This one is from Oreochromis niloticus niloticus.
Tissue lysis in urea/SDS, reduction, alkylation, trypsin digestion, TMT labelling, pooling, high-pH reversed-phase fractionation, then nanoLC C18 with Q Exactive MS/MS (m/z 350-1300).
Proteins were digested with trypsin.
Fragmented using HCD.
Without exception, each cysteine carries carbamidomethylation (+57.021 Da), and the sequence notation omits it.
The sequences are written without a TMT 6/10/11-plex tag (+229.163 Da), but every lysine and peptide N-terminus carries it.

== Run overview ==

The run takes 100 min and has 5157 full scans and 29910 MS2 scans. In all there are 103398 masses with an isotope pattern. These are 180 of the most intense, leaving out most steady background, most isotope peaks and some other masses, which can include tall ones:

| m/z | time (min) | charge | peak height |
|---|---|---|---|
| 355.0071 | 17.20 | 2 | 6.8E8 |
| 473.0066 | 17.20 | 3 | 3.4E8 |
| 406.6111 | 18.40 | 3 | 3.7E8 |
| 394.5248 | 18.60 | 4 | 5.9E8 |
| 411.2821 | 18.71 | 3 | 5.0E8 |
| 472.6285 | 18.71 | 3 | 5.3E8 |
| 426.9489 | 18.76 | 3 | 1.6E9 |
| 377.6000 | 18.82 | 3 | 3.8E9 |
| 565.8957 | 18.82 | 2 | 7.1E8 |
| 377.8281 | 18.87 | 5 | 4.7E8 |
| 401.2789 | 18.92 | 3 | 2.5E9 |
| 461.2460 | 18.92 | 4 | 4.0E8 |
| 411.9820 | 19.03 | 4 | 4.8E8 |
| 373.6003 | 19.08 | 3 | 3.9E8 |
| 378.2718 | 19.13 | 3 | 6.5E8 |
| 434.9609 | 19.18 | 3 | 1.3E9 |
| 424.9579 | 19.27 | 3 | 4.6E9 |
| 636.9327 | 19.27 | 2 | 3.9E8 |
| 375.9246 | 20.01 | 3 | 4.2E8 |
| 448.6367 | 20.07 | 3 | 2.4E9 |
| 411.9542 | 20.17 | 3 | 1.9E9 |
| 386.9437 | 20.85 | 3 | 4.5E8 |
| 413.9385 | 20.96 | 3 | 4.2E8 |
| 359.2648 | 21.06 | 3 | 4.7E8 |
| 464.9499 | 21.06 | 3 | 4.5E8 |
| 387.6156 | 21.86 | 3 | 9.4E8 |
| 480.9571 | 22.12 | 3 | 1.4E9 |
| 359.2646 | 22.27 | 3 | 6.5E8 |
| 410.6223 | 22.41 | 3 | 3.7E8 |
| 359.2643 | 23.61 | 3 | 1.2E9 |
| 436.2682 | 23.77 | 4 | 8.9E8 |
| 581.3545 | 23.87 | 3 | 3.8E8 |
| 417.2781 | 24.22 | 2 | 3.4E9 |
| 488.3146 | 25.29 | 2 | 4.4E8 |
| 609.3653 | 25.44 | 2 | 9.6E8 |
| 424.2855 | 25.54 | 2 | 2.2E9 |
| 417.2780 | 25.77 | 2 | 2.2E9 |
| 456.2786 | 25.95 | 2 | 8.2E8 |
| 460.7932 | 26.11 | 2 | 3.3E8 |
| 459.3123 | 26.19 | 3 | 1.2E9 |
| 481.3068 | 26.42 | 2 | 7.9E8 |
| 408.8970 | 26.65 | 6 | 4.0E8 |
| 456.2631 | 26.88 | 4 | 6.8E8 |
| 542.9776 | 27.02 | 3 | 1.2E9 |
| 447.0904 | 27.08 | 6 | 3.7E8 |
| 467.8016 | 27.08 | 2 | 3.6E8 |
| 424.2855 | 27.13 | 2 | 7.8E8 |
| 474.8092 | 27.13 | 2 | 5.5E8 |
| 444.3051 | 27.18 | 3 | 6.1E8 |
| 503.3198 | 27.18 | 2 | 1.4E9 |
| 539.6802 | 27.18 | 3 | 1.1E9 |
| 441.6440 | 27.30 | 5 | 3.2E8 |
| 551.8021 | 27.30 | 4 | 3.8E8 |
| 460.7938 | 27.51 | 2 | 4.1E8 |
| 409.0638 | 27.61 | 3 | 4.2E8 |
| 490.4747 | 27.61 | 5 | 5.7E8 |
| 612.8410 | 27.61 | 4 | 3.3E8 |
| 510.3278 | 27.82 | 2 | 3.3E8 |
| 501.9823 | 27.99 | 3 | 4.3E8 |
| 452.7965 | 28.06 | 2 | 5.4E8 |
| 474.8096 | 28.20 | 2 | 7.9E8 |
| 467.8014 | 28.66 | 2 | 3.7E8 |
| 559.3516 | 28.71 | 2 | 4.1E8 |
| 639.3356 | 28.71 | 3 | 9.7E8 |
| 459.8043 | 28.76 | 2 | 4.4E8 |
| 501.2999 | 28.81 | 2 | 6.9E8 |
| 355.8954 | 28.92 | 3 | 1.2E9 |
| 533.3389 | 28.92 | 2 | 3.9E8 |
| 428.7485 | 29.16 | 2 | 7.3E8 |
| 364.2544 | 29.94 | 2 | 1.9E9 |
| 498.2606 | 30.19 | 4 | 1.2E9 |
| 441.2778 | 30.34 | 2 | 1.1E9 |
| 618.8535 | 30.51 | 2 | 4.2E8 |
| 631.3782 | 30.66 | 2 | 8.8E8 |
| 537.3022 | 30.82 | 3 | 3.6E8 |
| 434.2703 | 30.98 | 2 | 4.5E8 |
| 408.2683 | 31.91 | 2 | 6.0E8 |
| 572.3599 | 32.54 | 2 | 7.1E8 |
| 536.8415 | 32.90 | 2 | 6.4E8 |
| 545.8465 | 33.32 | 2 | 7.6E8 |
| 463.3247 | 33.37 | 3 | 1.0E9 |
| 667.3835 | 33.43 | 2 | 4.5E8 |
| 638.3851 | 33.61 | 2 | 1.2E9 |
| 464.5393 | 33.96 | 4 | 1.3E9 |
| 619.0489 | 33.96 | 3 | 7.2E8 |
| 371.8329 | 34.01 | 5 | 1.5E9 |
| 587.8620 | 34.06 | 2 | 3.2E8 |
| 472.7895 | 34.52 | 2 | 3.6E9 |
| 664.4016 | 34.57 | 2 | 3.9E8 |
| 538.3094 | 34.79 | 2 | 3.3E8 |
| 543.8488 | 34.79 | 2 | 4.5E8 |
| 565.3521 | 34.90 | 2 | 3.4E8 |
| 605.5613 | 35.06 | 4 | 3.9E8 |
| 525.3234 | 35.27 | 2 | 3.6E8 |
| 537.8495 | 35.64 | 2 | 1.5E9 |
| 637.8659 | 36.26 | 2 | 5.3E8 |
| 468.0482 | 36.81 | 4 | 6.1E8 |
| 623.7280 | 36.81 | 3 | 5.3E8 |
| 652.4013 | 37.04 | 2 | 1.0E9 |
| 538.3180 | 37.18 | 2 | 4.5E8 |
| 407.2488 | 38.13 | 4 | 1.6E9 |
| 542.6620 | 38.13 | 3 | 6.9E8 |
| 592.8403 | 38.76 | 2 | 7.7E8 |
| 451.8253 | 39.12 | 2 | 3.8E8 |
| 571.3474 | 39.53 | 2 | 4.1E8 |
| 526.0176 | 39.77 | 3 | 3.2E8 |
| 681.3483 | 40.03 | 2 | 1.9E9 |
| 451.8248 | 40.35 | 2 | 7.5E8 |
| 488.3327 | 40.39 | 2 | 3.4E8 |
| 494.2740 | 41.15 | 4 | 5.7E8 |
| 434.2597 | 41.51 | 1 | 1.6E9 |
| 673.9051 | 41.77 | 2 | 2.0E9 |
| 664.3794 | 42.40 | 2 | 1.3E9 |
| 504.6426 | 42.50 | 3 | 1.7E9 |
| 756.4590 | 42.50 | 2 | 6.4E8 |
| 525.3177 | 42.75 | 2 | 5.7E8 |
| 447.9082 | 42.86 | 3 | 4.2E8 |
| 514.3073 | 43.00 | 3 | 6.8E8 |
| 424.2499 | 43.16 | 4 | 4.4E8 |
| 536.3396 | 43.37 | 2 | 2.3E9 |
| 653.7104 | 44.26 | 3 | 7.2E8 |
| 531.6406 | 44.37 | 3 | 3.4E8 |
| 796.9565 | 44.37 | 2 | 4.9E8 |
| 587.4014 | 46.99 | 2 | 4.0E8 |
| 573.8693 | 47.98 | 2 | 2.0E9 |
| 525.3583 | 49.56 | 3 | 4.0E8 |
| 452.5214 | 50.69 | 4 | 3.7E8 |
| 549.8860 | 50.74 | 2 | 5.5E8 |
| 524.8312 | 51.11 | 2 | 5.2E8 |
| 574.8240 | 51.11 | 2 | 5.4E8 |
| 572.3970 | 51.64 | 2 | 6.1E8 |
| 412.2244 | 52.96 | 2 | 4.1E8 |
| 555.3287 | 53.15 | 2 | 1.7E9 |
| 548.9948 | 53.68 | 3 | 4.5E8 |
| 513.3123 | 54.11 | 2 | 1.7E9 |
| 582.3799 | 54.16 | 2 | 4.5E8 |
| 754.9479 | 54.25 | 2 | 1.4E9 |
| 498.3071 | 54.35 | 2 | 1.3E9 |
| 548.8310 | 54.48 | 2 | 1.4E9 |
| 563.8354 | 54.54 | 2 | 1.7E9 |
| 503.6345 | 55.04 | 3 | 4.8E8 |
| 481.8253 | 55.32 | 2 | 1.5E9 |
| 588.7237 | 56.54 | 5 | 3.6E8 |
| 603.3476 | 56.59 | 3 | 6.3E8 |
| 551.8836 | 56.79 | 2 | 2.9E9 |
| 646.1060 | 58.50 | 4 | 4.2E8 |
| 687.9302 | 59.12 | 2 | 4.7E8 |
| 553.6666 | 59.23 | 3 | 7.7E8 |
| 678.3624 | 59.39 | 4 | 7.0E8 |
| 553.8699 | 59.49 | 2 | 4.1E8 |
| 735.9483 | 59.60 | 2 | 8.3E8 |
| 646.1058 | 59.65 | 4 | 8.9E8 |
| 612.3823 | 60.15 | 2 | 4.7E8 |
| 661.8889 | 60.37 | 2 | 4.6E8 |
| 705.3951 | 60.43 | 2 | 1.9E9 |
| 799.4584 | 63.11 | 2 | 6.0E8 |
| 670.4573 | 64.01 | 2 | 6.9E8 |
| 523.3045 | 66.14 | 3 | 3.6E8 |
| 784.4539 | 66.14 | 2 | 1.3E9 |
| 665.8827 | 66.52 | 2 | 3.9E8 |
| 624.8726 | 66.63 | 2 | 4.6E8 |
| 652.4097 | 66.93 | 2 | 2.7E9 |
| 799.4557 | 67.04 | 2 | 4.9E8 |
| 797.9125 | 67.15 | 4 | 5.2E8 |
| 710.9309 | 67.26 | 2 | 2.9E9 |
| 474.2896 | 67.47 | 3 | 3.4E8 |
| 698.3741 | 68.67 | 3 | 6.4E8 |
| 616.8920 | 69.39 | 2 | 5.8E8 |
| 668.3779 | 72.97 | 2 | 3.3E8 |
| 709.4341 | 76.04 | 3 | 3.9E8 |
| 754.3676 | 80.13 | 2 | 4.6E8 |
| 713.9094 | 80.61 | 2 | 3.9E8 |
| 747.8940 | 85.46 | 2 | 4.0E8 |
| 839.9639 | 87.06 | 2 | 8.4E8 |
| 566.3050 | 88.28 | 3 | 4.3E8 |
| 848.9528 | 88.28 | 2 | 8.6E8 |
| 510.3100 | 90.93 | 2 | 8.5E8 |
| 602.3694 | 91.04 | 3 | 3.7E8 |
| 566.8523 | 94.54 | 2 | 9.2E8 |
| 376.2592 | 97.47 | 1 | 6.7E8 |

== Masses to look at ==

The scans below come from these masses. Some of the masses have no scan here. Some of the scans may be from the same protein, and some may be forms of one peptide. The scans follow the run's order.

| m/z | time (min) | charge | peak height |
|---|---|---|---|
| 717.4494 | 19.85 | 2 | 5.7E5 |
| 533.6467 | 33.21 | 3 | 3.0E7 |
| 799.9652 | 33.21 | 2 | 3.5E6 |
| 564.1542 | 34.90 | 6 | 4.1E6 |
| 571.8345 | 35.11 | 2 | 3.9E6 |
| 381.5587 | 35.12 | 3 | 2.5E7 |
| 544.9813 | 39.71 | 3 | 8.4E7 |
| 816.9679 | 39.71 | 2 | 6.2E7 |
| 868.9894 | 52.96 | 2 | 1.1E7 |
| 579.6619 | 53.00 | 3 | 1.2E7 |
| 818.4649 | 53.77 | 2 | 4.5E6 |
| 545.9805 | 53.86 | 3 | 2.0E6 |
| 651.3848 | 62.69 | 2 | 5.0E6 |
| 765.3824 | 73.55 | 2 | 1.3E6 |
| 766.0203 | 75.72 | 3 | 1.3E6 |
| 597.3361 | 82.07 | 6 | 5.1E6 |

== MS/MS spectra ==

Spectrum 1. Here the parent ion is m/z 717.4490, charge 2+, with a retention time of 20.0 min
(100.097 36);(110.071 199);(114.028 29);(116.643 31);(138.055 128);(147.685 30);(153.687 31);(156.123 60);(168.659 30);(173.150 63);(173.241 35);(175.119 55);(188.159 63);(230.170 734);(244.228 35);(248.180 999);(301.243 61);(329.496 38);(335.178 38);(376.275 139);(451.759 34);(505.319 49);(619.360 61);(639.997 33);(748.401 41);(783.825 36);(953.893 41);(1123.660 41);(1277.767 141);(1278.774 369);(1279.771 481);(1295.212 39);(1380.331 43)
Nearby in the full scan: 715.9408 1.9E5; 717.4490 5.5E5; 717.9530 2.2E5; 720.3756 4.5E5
Peptide candidates: unknown

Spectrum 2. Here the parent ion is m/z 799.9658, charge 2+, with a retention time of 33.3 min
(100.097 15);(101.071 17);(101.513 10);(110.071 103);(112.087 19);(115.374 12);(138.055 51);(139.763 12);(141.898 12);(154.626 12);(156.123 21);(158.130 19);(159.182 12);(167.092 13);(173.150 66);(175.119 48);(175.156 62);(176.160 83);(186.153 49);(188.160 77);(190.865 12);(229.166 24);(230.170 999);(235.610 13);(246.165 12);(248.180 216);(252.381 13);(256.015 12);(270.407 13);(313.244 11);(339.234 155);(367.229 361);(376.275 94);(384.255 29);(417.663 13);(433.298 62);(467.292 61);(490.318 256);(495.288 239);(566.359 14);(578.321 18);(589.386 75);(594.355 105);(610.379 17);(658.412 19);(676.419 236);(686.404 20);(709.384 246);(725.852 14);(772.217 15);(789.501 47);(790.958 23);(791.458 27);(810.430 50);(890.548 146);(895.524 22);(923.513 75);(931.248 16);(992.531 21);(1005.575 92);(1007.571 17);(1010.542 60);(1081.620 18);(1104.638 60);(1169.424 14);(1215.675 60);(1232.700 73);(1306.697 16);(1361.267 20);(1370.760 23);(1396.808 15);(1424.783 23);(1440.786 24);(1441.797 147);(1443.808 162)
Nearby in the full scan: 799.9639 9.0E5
Peptide candidates:
- HQVDTISVGGK	high, 99%
From: Galectin (lgals9l3, I3KBZ5)
Peak annotations: Imm-Q 101.071; Imm-H 110.071; cleaved tag 230.170; a1 339.234; b1 367.229; y1 376.275; y2 433.298; a2 467.292; y3 490.318; b2 495.288; a3 566.359; y4 589.386; b3 594.355; y5-18 658.412; y5 676.419; b4 709.384; y6 789.501; precursor-18^2+ 790.958; precursor-17^2+ 791.458; b5 810.430; y7 890.548; a6 895.524; b6 923.513; b7-18 992.531; y8 1005.575; b7 1010.542; y9 1104.638; y10-17 1215.675; y10 1232.700

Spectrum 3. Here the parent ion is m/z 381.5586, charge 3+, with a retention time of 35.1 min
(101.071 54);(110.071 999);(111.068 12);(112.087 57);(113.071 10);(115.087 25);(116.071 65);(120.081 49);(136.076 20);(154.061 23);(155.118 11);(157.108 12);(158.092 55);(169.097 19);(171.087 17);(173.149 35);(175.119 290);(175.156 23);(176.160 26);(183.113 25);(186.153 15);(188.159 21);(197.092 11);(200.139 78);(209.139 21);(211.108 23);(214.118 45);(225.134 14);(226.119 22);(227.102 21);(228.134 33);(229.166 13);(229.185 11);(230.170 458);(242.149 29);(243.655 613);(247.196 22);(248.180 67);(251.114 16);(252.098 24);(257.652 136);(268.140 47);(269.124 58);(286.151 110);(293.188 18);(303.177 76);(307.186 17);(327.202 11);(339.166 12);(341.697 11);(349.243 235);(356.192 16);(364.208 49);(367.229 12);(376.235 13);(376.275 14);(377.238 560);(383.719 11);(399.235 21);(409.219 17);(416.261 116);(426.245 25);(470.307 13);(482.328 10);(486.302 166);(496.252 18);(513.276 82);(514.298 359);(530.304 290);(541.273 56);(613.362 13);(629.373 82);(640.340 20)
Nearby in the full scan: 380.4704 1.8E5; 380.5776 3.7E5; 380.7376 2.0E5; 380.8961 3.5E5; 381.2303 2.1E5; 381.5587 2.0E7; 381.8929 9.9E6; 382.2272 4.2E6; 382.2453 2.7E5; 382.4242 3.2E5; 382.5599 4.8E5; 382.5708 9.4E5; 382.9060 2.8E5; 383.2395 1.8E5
Peptide candidates:
- FHVNLQR	high, 99%
From: Galectin (lgals9l3, I3KBZ5)
Peak annotations: Imm-Q 101.071; Imm-H 110.071; Imm-R-17 112.087; Imm-F 120.081; y1-18 157.108; y1-17 158.092; y1 175.119; internal-NL-28 200.139; internal-VN 214.118; internal-NL 228.134; cleaved tag 230.170; internal-LQ 242.149; b2^2+ 257.652; y2-17 286.151; y2 303.177; b3^2+ 307.186; internal-VNL 327.202; a1 349.243; internal-NLQ 356.192; b4^2+ 364.208; b1 377.238; y6^2+ 383.719; y3-17 399.235; y3 416.261; a2 486.302; y4-17 513.276; b2 514.298; y4 530.304; b3 613.362; y5 629.373

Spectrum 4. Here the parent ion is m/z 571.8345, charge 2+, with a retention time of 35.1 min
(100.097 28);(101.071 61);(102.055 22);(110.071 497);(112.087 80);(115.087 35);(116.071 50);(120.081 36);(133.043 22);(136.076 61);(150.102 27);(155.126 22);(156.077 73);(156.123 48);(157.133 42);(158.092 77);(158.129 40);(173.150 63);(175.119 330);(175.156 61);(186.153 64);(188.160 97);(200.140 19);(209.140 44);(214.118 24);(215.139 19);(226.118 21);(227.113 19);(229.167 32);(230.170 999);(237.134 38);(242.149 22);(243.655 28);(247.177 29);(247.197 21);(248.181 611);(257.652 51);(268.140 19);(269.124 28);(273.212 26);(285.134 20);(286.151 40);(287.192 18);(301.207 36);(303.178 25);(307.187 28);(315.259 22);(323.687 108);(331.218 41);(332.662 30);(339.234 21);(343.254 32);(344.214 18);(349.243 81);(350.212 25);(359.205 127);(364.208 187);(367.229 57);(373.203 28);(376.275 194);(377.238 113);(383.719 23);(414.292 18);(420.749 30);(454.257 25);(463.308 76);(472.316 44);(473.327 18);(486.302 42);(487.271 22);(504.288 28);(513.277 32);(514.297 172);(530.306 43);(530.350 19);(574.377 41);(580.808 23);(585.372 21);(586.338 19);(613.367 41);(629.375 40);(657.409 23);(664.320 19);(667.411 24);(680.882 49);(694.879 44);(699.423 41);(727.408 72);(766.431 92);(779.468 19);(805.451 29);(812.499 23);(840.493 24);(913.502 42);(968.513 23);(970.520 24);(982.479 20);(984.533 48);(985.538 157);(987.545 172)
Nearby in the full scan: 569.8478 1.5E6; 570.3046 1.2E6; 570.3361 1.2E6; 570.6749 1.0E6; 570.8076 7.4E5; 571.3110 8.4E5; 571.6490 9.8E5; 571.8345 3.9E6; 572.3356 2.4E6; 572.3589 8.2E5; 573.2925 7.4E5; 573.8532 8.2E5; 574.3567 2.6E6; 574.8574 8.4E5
Same neutral mass as scan 3, in a different charge state and at about the same time. Recurring here: scan 3's b2, b3, b4^2+, y1, y2, y4, y5 and y6^2+.
Peptide candidates:
- FHVNLQR	high, 98%
From: Galectin (lgals9l3, I3KBZ5)
Peak annotations: Imm-Q 101.071; Imm-H 110.071; Imm-R-17 112.087; Imm-F 120.081; y1-17 158.092; y1 175.119; cleaved tag 230.170; y2-17 286.151; y2 303.178; a1 349.243; b4^2+ 364.208; b1 377.238; y6^2+ 383.719; b5^2+ 420.749; a2 486.302; y4-17 513.277; b2 514.297; y4 530.306; a3 585.372; b3 613.367; y5 629.375; b4 727.408; y6 766.431; a5 812.499; b5 840.493

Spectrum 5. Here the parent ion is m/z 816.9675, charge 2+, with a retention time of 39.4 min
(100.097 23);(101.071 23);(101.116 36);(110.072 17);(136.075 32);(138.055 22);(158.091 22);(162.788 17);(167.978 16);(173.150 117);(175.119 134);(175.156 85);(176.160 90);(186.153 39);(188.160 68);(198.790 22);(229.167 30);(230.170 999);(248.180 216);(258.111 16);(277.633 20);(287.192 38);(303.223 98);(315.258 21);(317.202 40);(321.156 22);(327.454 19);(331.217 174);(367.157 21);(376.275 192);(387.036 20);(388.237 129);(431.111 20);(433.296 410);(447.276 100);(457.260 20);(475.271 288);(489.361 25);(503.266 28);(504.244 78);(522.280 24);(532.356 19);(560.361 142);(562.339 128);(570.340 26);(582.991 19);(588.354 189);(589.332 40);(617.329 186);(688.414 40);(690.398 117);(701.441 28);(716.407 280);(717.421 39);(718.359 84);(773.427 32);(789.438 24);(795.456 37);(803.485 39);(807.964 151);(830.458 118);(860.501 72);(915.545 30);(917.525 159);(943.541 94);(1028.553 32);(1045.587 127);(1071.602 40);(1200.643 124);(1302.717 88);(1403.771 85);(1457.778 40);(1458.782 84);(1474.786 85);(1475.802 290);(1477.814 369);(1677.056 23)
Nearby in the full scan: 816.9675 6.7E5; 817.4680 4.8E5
Peptide candidates:
- TGSIQGGLQEGK	high, 99%
From: Galectin (lgals9l3, I3KBZ5)
Peak annotations: Imm-Q 101.071; cleaved tag 230.170; a1 303.223; b1 331.217; y1 376.275; b2 388.237; y2 433.296; a3 447.276; b3-18 457.260; b3 475.271; a4 560.361; y3 562.339; b4-18 570.340; b4 588.354; a5 688.414; y4 690.398; b5 716.407; b6 773.427; y5 803.485; precursor-18^2+ 807.964; b7 830.458; y6 860.501; a8 915.545; y7 917.525; b8 943.541; y8-17 1028.553; y8 1045.587; b9 1071.602; b10 1200.643; y11 1302.717

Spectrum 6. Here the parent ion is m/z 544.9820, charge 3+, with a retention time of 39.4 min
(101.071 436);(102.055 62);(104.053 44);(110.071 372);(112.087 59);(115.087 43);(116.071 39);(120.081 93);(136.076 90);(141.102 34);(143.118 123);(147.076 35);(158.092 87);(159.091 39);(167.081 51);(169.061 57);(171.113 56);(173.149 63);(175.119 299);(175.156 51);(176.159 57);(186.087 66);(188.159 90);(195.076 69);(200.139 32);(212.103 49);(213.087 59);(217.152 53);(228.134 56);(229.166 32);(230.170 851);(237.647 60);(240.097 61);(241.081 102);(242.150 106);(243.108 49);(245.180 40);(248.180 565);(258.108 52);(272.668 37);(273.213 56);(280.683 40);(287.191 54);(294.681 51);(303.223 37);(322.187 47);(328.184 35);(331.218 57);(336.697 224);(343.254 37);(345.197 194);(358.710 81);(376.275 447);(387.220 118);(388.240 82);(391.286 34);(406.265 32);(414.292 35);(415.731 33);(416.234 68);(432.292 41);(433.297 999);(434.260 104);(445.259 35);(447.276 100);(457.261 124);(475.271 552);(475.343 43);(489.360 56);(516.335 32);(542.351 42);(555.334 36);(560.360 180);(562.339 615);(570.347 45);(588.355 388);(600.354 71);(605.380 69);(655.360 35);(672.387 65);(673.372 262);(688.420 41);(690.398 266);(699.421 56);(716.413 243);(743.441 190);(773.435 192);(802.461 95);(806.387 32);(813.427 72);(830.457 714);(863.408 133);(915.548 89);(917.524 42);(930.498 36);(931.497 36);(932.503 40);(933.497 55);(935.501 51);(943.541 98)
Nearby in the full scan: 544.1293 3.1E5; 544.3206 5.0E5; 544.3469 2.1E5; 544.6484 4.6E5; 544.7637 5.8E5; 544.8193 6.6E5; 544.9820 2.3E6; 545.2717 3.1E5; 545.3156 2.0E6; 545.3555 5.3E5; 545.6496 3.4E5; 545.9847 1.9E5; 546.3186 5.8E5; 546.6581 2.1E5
The same neutral mass as scan 5, at another charge and at about the same time. Shared peaks include that scan's b6, b7, b8, y1, y2, y3, y4 and y7.
Peptide candidates:
- TGSIQGGLQEGK	high, 99%
From: Galectin (lgals9l3, I3KBZ5)
Peak annotations: Imm-Q 101.071; Imm-E 102.055; internal-GL-28 143.118; internal-QG-28 158.092; internal-GL 171.113; internal-QG 186.087; y2^2+ 217.152; internal-GGL 228.134; cleaved tag 230.170; internal-QE-18 240.097; internal-IQ 242.150; internal-QGG 243.108; internal-QE 258.108; y3-18^2+ 272.668; a1 303.223; b1 331.218; y4-18^2+ 336.697; y1 376.275; b2 388.240; y2 433.297; a3 447.276; b3-18 457.261; b3 475.271; a4 560.360; y3 562.339; b4-18 570.347; b4 588.355; y4-18 672.387; y4-17 673.372; a5 688.420; y4 690.398; b5 716.413; b6 773.435; a7 802.461; b7-17 813.427; b7 830.457; a8 915.548; y7 917.524; b8 943.541

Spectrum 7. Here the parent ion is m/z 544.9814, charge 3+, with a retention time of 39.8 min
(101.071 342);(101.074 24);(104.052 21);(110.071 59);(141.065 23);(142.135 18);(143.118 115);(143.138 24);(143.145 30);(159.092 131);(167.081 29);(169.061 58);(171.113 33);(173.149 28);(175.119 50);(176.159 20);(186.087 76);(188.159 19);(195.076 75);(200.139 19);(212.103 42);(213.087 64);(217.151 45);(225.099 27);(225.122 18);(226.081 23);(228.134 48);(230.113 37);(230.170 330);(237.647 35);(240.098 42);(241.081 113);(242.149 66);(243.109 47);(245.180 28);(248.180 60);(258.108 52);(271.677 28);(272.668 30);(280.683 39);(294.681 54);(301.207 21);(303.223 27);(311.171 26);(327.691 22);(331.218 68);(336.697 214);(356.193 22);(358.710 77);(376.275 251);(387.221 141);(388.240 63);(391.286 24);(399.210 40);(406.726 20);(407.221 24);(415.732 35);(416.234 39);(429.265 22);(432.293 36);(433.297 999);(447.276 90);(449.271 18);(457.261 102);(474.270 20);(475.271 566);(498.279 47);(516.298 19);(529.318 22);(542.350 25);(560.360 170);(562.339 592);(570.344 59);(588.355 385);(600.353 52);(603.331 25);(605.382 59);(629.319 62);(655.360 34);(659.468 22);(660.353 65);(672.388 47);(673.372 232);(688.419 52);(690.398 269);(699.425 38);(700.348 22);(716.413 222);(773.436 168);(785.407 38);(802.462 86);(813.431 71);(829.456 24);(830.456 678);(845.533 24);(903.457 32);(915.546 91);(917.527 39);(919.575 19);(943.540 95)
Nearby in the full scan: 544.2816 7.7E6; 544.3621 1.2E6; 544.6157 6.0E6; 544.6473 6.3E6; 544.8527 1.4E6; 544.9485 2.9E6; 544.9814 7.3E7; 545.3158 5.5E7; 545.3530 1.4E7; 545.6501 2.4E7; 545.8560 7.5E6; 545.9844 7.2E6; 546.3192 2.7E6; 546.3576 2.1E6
The same precursor as scan 6 and at about the same time. Recurring here: scan 6's b7, b8, y1, y2, y2^2+, y3, y4 and y7.
Peptide candidates:
- TGSIQGGLQEGK	high, 99%
From: Galectin (lgals9l3, I3KBZ5)
Peak annotations: Imm-Q 101.071; internal-GL-28 143.118; internal-GL 171.113; internal-QG 186.087; y2^2+ 217.151; internal-GGL 228.134; internal-QE-28 230.113; cleaved tag 230.170; internal-QE-18 240.098; internal-IQ 242.149; internal-QGG 243.109; internal-QE 258.108; y3-18^2+ 272.668; a1 303.223; b1 331.218; y4-18^2+ 336.697; internal-IQGG 356.193; y1 376.275; b2 388.240; y2 433.297; a3 447.276; b3-18 457.261; b3 475.271; a4 560.360; y3 562.339; b4-18 570.344; b4 588.355; y4-18 672.388; y4-17 673.372; a5 688.419; y4 690.398; b5 716.413; b6 773.436; a7 802.462; b7-17 813.431; b7 830.456; a8 915.546; y7 917.527; b8 943.540

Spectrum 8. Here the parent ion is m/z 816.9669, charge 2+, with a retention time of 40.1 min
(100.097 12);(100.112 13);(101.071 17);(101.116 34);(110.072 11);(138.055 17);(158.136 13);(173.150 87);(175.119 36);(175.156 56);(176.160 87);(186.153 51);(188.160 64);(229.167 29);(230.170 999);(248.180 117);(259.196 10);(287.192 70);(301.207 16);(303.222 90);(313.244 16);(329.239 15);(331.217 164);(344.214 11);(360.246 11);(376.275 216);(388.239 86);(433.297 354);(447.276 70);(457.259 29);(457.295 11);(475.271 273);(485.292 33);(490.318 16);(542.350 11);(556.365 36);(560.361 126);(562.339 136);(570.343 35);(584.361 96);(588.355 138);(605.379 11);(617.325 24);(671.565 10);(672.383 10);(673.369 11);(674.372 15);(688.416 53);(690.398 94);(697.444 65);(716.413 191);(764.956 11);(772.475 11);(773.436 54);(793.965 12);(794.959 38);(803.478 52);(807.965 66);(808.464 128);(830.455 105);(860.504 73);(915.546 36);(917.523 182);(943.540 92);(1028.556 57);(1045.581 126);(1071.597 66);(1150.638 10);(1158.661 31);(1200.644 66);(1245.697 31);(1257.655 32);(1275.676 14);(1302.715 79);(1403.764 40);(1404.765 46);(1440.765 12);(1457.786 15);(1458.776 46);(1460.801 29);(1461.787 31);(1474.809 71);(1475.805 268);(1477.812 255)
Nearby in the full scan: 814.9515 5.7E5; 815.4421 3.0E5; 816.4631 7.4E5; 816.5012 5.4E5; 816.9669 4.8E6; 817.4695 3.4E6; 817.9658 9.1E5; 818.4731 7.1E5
Same precursor as scan 5. Shared peaks include scan 5's y2, y3, y4, y5, y6, y7, y8 and y11.
Peptide candidates:
- TGSIQGGLQEGK	high, 99%
From: Galectin (lgals9l3, I3KBZ5)
Peak annotations: Imm-Q 101.071; cleaved tag 230.170; a1 303.222; b1 331.217; a2 360.246; y1 376.275; b2 388.239; y2 433.297; a3 447.276; b3-18 457.259; b3 475.271; a4 560.361; y3 562.339; b4-18 570.343; b4 588.355; y4-18 672.383; y4-17 673.369; a5 688.416; y4 690.398; b5 716.413; b6 773.436; y5 803.478; precursor-18^2+ 807.965; precursor-18^2+ iso1 808.464; b7 830.455; y6 860.504; a8 915.546; y7 917.523; b8 943.540; y8-17 1028.556; y8 1045.581; b9 1071.597; y9 1158.661; b10 1200.644; y10 1245.697; b11 1257.655; y11 1302.715

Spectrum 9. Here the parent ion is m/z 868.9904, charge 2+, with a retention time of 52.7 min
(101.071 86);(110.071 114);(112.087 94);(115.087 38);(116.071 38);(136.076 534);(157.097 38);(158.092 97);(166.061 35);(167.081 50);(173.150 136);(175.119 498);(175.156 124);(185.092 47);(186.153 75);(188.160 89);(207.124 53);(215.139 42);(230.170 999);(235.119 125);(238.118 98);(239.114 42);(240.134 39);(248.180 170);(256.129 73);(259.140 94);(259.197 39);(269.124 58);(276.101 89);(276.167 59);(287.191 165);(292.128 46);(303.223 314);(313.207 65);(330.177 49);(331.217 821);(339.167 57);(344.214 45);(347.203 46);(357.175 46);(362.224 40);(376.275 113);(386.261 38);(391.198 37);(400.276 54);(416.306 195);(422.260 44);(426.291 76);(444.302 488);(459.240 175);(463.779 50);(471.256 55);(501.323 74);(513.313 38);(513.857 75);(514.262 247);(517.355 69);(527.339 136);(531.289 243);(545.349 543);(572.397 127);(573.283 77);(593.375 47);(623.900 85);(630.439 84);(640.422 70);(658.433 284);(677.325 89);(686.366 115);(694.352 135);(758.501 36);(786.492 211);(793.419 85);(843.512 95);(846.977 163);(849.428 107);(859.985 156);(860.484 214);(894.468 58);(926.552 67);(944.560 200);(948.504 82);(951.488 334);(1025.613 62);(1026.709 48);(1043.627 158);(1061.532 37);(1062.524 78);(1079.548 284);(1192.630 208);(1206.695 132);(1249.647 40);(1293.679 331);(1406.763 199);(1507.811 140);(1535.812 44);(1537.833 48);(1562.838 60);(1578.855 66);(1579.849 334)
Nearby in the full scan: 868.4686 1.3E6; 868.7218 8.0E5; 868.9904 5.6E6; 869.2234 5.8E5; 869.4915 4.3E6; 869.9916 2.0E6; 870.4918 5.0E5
Peptide candidates:
- TITIQGTVYPSATR	high, 99%
From: Galectin (lgals9l3, I3KBZ5)
Peak annotations: Imm-Q 101.071; Imm-R-17 112.087; Imm-Y 136.076; internal-PS-28 157.097; y1-17 158.092; internal-PS-18 167.081; y1 175.119; internal-PS 185.092; internal-IT 215.139; cleaved tag 230.170; internal-PSA-18 238.118; internal-PSA 256.129; y2-17 259.140; y2 276.167; a1 303.223; y3-17 330.177; b1 331.217; y3 347.203; internal-PSAT 357.175; a2 416.306; b2-18 426.291; b2 444.302; y5-17 514.262; a3 517.355; b3-18 527.339; y5 531.289; b3 545.349; a4 630.439; b4-18 640.422; b4 658.433; y6-17 677.325; y6 694.352; a5 758.501; b5 786.492; y7 793.419; b6 843.512; precursor-18^2+ 859.985; precursor-17^2+ 860.484; y8 894.468; b7-18 926.552; b7 944.560; y9 951.488; b8-18 1025.613; b8 1043.627; y10-18 1061.532; y10-17 1062.524; y10 1079.548; y11 1192.630; b9 1206.695; y12 1293.679; y13 1406.763

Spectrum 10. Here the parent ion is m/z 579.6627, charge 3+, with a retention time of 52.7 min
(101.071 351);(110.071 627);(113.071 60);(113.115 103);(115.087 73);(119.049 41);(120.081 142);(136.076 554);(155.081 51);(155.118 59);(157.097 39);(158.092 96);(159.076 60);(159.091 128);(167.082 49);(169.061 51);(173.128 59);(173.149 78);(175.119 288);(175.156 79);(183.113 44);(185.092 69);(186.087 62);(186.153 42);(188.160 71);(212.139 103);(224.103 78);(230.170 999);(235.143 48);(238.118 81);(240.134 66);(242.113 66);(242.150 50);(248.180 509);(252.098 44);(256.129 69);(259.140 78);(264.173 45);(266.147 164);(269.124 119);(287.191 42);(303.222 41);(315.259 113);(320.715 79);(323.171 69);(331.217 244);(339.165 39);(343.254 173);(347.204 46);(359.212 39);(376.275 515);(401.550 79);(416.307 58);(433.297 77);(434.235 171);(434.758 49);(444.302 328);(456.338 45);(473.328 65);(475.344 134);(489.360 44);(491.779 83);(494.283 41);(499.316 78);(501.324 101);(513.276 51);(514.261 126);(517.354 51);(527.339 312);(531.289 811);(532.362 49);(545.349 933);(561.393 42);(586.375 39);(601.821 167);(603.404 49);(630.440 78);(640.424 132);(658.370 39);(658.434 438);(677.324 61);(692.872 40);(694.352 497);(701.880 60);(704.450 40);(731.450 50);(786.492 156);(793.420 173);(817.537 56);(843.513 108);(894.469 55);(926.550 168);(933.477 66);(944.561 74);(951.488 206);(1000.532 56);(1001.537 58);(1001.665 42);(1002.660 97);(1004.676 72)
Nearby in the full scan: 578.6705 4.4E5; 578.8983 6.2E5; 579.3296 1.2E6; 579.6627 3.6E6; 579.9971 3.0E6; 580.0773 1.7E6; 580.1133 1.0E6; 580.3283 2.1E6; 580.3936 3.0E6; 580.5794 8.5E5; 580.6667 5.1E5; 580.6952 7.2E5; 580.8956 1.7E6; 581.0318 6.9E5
Same neutral mass as scan 9, in a different charge state and at about the same time. Recurring here: scan 9's b7, y1, y3, y5, y6, y7, y8 and y9.
Peptide candidates:
- TITIQGTVYPSATR	high, 99%
From: Galectin (lgals9l3, I3KBZ5)
Peak annotations: Imm-Q 101.071; Imm-Y 136.076; internal-PS-28 157.097; y1-17 158.092; internal-GT 159.076; internal-PS-18 167.082; y1 175.119; internal-PS 185.092; internal-QG 186.087; cleaved tag 230.170; internal-PSA-18 238.118; internal-IQ 242.150; internal-PSA 256.129; y2-17 259.140; y5^2+ 266.147; a1 303.222; b1 331.217; y6-17^2+ 339.165; y3 347.204; a2 416.307; y4 434.235; b2 444.302; y5-18 513.276; y5-17 514.261; a3 517.354; b3-18 527.339; y5 531.289; b3 545.349; a4 630.440; b4-18 640.424; b4 658.434; y6-17 677.324; y6 694.352; b5 786.492; y7 793.420; b6 843.513; y8 894.469; b7-18 926.550; y9-18 933.477; b7 944.561; y9 951.488

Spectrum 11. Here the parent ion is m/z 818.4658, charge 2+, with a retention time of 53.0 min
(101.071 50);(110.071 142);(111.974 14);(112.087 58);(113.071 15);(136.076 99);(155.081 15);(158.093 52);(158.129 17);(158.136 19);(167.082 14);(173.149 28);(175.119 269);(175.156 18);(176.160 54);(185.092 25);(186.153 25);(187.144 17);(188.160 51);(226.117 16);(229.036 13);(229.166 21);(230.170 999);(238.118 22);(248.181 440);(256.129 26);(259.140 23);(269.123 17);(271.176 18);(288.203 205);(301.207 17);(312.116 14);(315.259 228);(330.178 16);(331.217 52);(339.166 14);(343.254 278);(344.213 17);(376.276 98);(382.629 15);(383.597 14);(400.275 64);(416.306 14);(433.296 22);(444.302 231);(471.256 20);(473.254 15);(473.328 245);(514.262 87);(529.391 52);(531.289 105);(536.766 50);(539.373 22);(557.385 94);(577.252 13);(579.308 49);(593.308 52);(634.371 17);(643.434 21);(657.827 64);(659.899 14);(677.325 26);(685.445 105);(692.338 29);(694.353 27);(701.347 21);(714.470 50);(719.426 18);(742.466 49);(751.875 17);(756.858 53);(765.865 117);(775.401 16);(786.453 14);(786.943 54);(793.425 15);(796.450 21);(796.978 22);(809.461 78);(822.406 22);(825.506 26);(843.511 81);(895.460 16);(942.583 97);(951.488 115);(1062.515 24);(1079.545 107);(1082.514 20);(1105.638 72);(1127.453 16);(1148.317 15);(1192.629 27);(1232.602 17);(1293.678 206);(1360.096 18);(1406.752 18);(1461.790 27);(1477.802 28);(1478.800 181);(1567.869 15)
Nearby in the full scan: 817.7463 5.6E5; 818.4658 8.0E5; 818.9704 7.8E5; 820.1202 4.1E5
Against scan 9, this peptide measures about 101.05 Da lighter. The peaks in common include scan 9's y1, y5, y6, y7, y9, y10, y11 and y12. Moved by the same mass: that scan's b2 to 343.254 (b1 here), b3 to 444.302 (b2 here), b4 to 557.385 (b3 here), b5 to 685.445 (b4 here), b6 to 742.466 (b5 here).
Peptide candidates:
- ITIQGTVYPSATR	high, 99%
From: Galectin (lgals9l3, I3KBZ5)
Peak annotations: Imm-Q 101.071; Imm-R-17 112.087; Imm-Y 136.076; y1-17 158.093; internal-PS-18 167.082; y1 175.119; internal-PS 185.092; cleaved tag 230.170; internal-PSA-18 238.118; internal-PSA 256.129; y2-17 259.140; a1 315.259; y3-17 330.178; y6-17^2+ 339.166; b1 343.254; a2 416.306; b2 444.302; y5-17 514.262; a3 529.391; y5 531.289; b3-18 539.373; b3 557.385; y6-17 677.325; b4 685.445; y6 694.353; a5 714.470; b5 742.466; y7-18 775.401; y7 793.425; precursor-18^2+ 809.461; b6-18 825.506; b6 843.511; b7 942.583; y9 951.488; y10-17 1062.515; y10 1079.545; b8 1105.638; y11 1192.629; y12 1293.678

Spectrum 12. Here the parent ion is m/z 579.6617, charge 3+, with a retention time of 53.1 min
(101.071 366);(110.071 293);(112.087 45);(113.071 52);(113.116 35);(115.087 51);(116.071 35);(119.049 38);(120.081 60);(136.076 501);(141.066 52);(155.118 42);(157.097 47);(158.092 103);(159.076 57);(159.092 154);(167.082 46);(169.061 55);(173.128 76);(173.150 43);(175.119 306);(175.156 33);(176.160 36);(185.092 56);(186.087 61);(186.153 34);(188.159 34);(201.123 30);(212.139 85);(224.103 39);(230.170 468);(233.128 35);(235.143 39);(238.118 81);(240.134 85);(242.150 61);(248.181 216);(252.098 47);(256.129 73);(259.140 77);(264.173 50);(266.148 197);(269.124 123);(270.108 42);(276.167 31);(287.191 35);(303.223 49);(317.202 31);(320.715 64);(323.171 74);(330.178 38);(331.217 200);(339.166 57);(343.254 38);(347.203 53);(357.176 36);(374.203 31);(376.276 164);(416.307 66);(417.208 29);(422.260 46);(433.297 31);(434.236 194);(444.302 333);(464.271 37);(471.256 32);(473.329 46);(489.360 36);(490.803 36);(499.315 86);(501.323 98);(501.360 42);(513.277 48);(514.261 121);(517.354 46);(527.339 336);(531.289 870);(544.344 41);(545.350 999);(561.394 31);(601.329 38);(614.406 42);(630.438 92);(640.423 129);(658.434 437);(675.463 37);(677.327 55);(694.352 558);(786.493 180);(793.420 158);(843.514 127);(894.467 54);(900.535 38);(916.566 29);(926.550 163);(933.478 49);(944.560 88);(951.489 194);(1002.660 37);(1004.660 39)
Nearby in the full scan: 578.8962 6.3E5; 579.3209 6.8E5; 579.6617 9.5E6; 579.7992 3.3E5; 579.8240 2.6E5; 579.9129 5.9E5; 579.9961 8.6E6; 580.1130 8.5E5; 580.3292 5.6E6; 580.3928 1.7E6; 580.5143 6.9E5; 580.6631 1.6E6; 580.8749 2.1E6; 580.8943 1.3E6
The same neutral mass as scan 9, in a different charge state and at about the same time. Shared peaks include scan 9's y1, y2, y3, y5, y6, y7, y8 and y9.
Peptide candidates:
- TITIQGTVYPSATR	high, 99%
From: Galectin (lgals9l3, I3KBZ5)
Peak annotations: Imm-Q 101.071; Imm-R-17 112.087; Imm-Y 136.076; internal-GT-18 141.066; internal-PS-28 157.097; y1-17 158.092; internal-GT 159.076; internal-PS-18 167.082; internal-TV-28 173.128; y1 175.119; internal-PS 185.092; internal-QG 186.087; internal-TV 201.123; cleaved tag 230.170; internal-PSA-18 238.118; internal-IQ 242.150; internal-PSA 256.129; y2-17 259.140; y5^2+ 266.148; y2 276.167; a1 303.223; y3-17 330.178; b1 331.217; y6-17^2+ 339.166; y3 347.203; internal-PSAT 357.176; a2 416.307; y4-17 417.208; y4 434.236; b2 444.302; y5-18 513.277; y5-17 514.261; a3 517.354; b3-18 527.339; y5 531.289; b3 545.350; a4 630.438; b4-18 640.423; b4 658.434; y6-17 677.327; y6 694.352; b5 786.493; y7 793.420; b6 843.514; y8 894.467; a7 916.566; b7-18 926.550; y9-18 933.478; b7 944.560; y9 951.489

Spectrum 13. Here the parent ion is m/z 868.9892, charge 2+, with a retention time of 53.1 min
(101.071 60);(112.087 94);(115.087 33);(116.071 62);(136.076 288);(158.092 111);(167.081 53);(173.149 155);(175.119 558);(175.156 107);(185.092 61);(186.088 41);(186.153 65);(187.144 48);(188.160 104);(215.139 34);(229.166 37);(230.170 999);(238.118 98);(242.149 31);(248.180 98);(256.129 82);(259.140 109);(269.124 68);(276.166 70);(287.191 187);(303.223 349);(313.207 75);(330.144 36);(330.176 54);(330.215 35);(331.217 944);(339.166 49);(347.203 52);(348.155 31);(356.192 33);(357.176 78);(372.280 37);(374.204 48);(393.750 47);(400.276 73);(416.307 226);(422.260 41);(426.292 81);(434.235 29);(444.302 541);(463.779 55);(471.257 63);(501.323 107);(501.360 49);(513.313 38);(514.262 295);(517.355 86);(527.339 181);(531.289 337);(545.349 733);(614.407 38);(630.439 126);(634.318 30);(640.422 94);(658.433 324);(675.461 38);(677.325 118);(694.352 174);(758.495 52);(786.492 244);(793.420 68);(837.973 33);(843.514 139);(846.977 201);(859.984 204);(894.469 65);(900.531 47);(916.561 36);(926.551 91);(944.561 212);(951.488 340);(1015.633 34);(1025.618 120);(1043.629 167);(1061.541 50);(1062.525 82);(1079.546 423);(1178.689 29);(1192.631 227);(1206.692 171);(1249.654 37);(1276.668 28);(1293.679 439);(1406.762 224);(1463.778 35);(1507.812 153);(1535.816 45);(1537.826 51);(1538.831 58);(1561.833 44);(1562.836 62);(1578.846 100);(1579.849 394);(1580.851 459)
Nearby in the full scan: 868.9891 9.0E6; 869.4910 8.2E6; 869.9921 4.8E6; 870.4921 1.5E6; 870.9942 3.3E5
Same neutral mass as scan 12, in a different charge state and at about the same time. The peaks in common include scan 12's y2, y3, y4, y5, y6, y7, y8 and y9.
Peptide candidates:
- TITIQGTVYPSATR	high, 99%
From: Galectin (lgals9l3, I3KBZ5)
Peak annotations: Imm-Q 101.071; Imm-R-17 112.087; Imm-Y 136.076; y1-17 158.092; internal-PS-18 167.081; y1 175.119; internal-PS 185.092; internal-QG 186.088; internal-IT-28 187.144; internal-IT 215.139; cleaved tag 230.170; internal-PSA-18 238.118; internal-IQ 242.149; internal-PSA 256.129; y2-17 259.140; y2 276.166; a1 303.223; internal-YPS-18 330.144; y3-17 330.176; b1 331.217; y3 347.203; internal-YPS 348.155; internal-PSAT 357.176; a2 416.307; b2-18 426.292; y4 434.235; b2 444.302; y5-17 514.262; a3 517.355; b3-18 527.339; y5 531.289; b3 545.349; a4 630.439; b4-18 640.422; b4 658.433; y6-17 677.325; y6 694.352; a5 758.495; b5 786.492; y7 793.420; b6 843.514; precursor-18^2+ 859.984; y8 894.469; a7 916.561; b7-18 926.551; b7 944.561; y9 951.488; a8 1015.633; b8-18 1025.618; b8 1043.629; y10-18 1061.541; y10-17 1062.525; y10 1079.546; y11 1192.631; b9 1206.692; y12 1293.679; y13 1406.762

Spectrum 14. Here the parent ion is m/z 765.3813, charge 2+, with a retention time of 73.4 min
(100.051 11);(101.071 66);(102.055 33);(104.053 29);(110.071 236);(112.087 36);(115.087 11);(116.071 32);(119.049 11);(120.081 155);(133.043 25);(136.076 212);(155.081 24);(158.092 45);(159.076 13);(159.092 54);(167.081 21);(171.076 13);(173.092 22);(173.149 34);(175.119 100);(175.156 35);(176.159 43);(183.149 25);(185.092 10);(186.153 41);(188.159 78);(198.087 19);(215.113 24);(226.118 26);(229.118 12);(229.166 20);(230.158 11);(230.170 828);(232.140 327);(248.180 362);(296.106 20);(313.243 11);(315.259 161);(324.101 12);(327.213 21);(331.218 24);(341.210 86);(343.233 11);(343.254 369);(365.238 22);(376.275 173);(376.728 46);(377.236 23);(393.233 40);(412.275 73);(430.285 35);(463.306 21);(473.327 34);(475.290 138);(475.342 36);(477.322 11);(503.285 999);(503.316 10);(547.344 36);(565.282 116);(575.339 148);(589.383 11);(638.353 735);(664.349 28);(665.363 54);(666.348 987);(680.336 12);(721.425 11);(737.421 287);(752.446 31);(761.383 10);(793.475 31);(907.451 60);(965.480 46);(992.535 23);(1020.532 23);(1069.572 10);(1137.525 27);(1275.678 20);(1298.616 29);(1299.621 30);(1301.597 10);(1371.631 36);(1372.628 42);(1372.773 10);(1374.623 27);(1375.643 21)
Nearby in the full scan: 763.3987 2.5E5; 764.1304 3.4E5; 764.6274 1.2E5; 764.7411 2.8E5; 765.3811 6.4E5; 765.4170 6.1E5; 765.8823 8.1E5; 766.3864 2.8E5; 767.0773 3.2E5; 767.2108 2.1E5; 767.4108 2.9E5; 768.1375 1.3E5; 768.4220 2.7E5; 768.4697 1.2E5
Peptide candidates:
- YGDVWGLYDGR	fairly high, 90%
From: unspecific monooxygenase (LOC102077052, I3KUZ9)
Peak annotations: Imm-R-17 112.087; Imm-Y 136.076; y1-17 158.092; Imm-W 159.092; y1 175.119; y2-17 215.113; cleaved tag 230.170; y2 232.140; a1 365.238; b1 393.233; b3 565.282; b4 664.349; y6 680.336; b6 907.451; y8 965.480; a7 992.535; b7 1020.532; y10 1137.525; b9 1298.616; b9 iso1 1299.621

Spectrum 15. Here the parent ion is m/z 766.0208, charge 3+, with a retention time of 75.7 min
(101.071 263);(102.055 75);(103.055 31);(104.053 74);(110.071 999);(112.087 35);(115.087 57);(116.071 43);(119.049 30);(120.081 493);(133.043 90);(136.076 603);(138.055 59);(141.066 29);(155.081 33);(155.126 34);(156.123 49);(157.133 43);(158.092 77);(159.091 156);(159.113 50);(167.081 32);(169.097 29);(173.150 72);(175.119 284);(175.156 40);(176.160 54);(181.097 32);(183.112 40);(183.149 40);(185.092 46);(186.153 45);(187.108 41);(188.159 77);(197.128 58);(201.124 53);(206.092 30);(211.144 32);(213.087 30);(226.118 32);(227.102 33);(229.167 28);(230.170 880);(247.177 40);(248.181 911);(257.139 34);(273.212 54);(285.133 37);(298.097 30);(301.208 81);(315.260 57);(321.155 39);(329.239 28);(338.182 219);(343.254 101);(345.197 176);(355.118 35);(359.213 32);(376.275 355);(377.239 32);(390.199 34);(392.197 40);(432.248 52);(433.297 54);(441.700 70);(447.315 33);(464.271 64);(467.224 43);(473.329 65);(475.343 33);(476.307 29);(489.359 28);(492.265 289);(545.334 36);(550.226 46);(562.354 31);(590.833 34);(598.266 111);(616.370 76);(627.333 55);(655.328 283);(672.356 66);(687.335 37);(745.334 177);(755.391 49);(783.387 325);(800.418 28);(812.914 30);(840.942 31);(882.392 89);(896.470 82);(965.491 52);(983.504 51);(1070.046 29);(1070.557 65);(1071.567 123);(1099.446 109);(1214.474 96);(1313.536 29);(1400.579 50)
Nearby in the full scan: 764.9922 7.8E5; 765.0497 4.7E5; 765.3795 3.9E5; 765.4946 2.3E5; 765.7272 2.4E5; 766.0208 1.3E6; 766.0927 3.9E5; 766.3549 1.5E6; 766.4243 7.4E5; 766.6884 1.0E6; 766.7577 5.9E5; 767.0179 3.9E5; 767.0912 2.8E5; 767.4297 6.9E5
Peptide candidates:
- DFYQLSVN(deam)GCHFMEYR	high, 99%
From: Galectin (lgals9l3, I3KBZ5)
Peak annotations: Imm-Q 101.071; Imm-E 102.055; Imm-M 104.053; Imm-H 110.071; Imm-R-17 112.087; Imm-F 120.081; Imm-C(cam) 133.043; Imm-Y 136.076; y1-17 158.092; internal-SV-28 159.113; internal-SV-18 169.097; y1 175.119; internal-LS-18 183.112; internal-SV 187.108; internal-LS 201.124; cleaved tag 230.170; internal-HF-28 257.139; internal-HF 285.133; internal-CH 298.097; y2-17 321.155; y2 338.182; b1 345.197; internal-GCH 355.118; y6^2+ 441.700; a2 464.271; y3 467.224; b2 492.265; y8^2+ 550.226; y4 598.266; a3 627.333; b3 655.328; y5 745.334; a4 755.391; b4 783.387; y6 882.392; b5 896.470; b6-18 965.491; b6 983.504; y8 1099.446; y9 1214.474; y10 1313.536; y11 1400.579

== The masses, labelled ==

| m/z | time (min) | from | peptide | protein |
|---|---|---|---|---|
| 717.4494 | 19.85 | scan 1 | unknown | - |
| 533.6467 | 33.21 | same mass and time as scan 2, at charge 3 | HQVDTISVGGK | lgals9l3 |
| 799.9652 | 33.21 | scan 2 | HQVDTISVGGK | lgals9l3 |
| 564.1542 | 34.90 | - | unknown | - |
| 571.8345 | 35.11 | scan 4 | FHVNLQR | lgals9l3 |
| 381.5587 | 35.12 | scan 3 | FHVNLQR | lgals9l3 |
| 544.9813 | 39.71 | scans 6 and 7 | TGSIQGGLQEGK | lgals9l3 |
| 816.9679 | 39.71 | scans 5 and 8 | TGSIQGGLQEGK | lgals9l3 |
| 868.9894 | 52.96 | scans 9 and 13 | TITIQGTVYPSATR | lgals9l3 |
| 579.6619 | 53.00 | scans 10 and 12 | TITIQGTVYPSATR | lgals9l3 |
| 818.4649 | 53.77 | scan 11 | ITIQGTVYPSATR | lgals9l3 |
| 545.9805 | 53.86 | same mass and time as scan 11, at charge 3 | ITIQGTVYPSATR | lgals9l3 |
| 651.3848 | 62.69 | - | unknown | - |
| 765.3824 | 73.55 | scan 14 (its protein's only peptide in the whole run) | YGDVWGLYDGR | unspecific monooxygenase (I3KUZ9) (rests on one peptide) |
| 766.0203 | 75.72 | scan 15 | DFYQLSVN(deam)GCHFMEYR | lgals9l3 |
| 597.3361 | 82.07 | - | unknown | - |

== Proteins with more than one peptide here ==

- Scans 2, 3, 4, 5, 6, 7, 8, 9, 10, 11, 12, 13 and 15: 6 peptides of Galectin (lgals9l3, I3KBZ5). These scans cover residues 17-28, 43-49, 107-122, 128-138 and 211-224 of its 324 residues.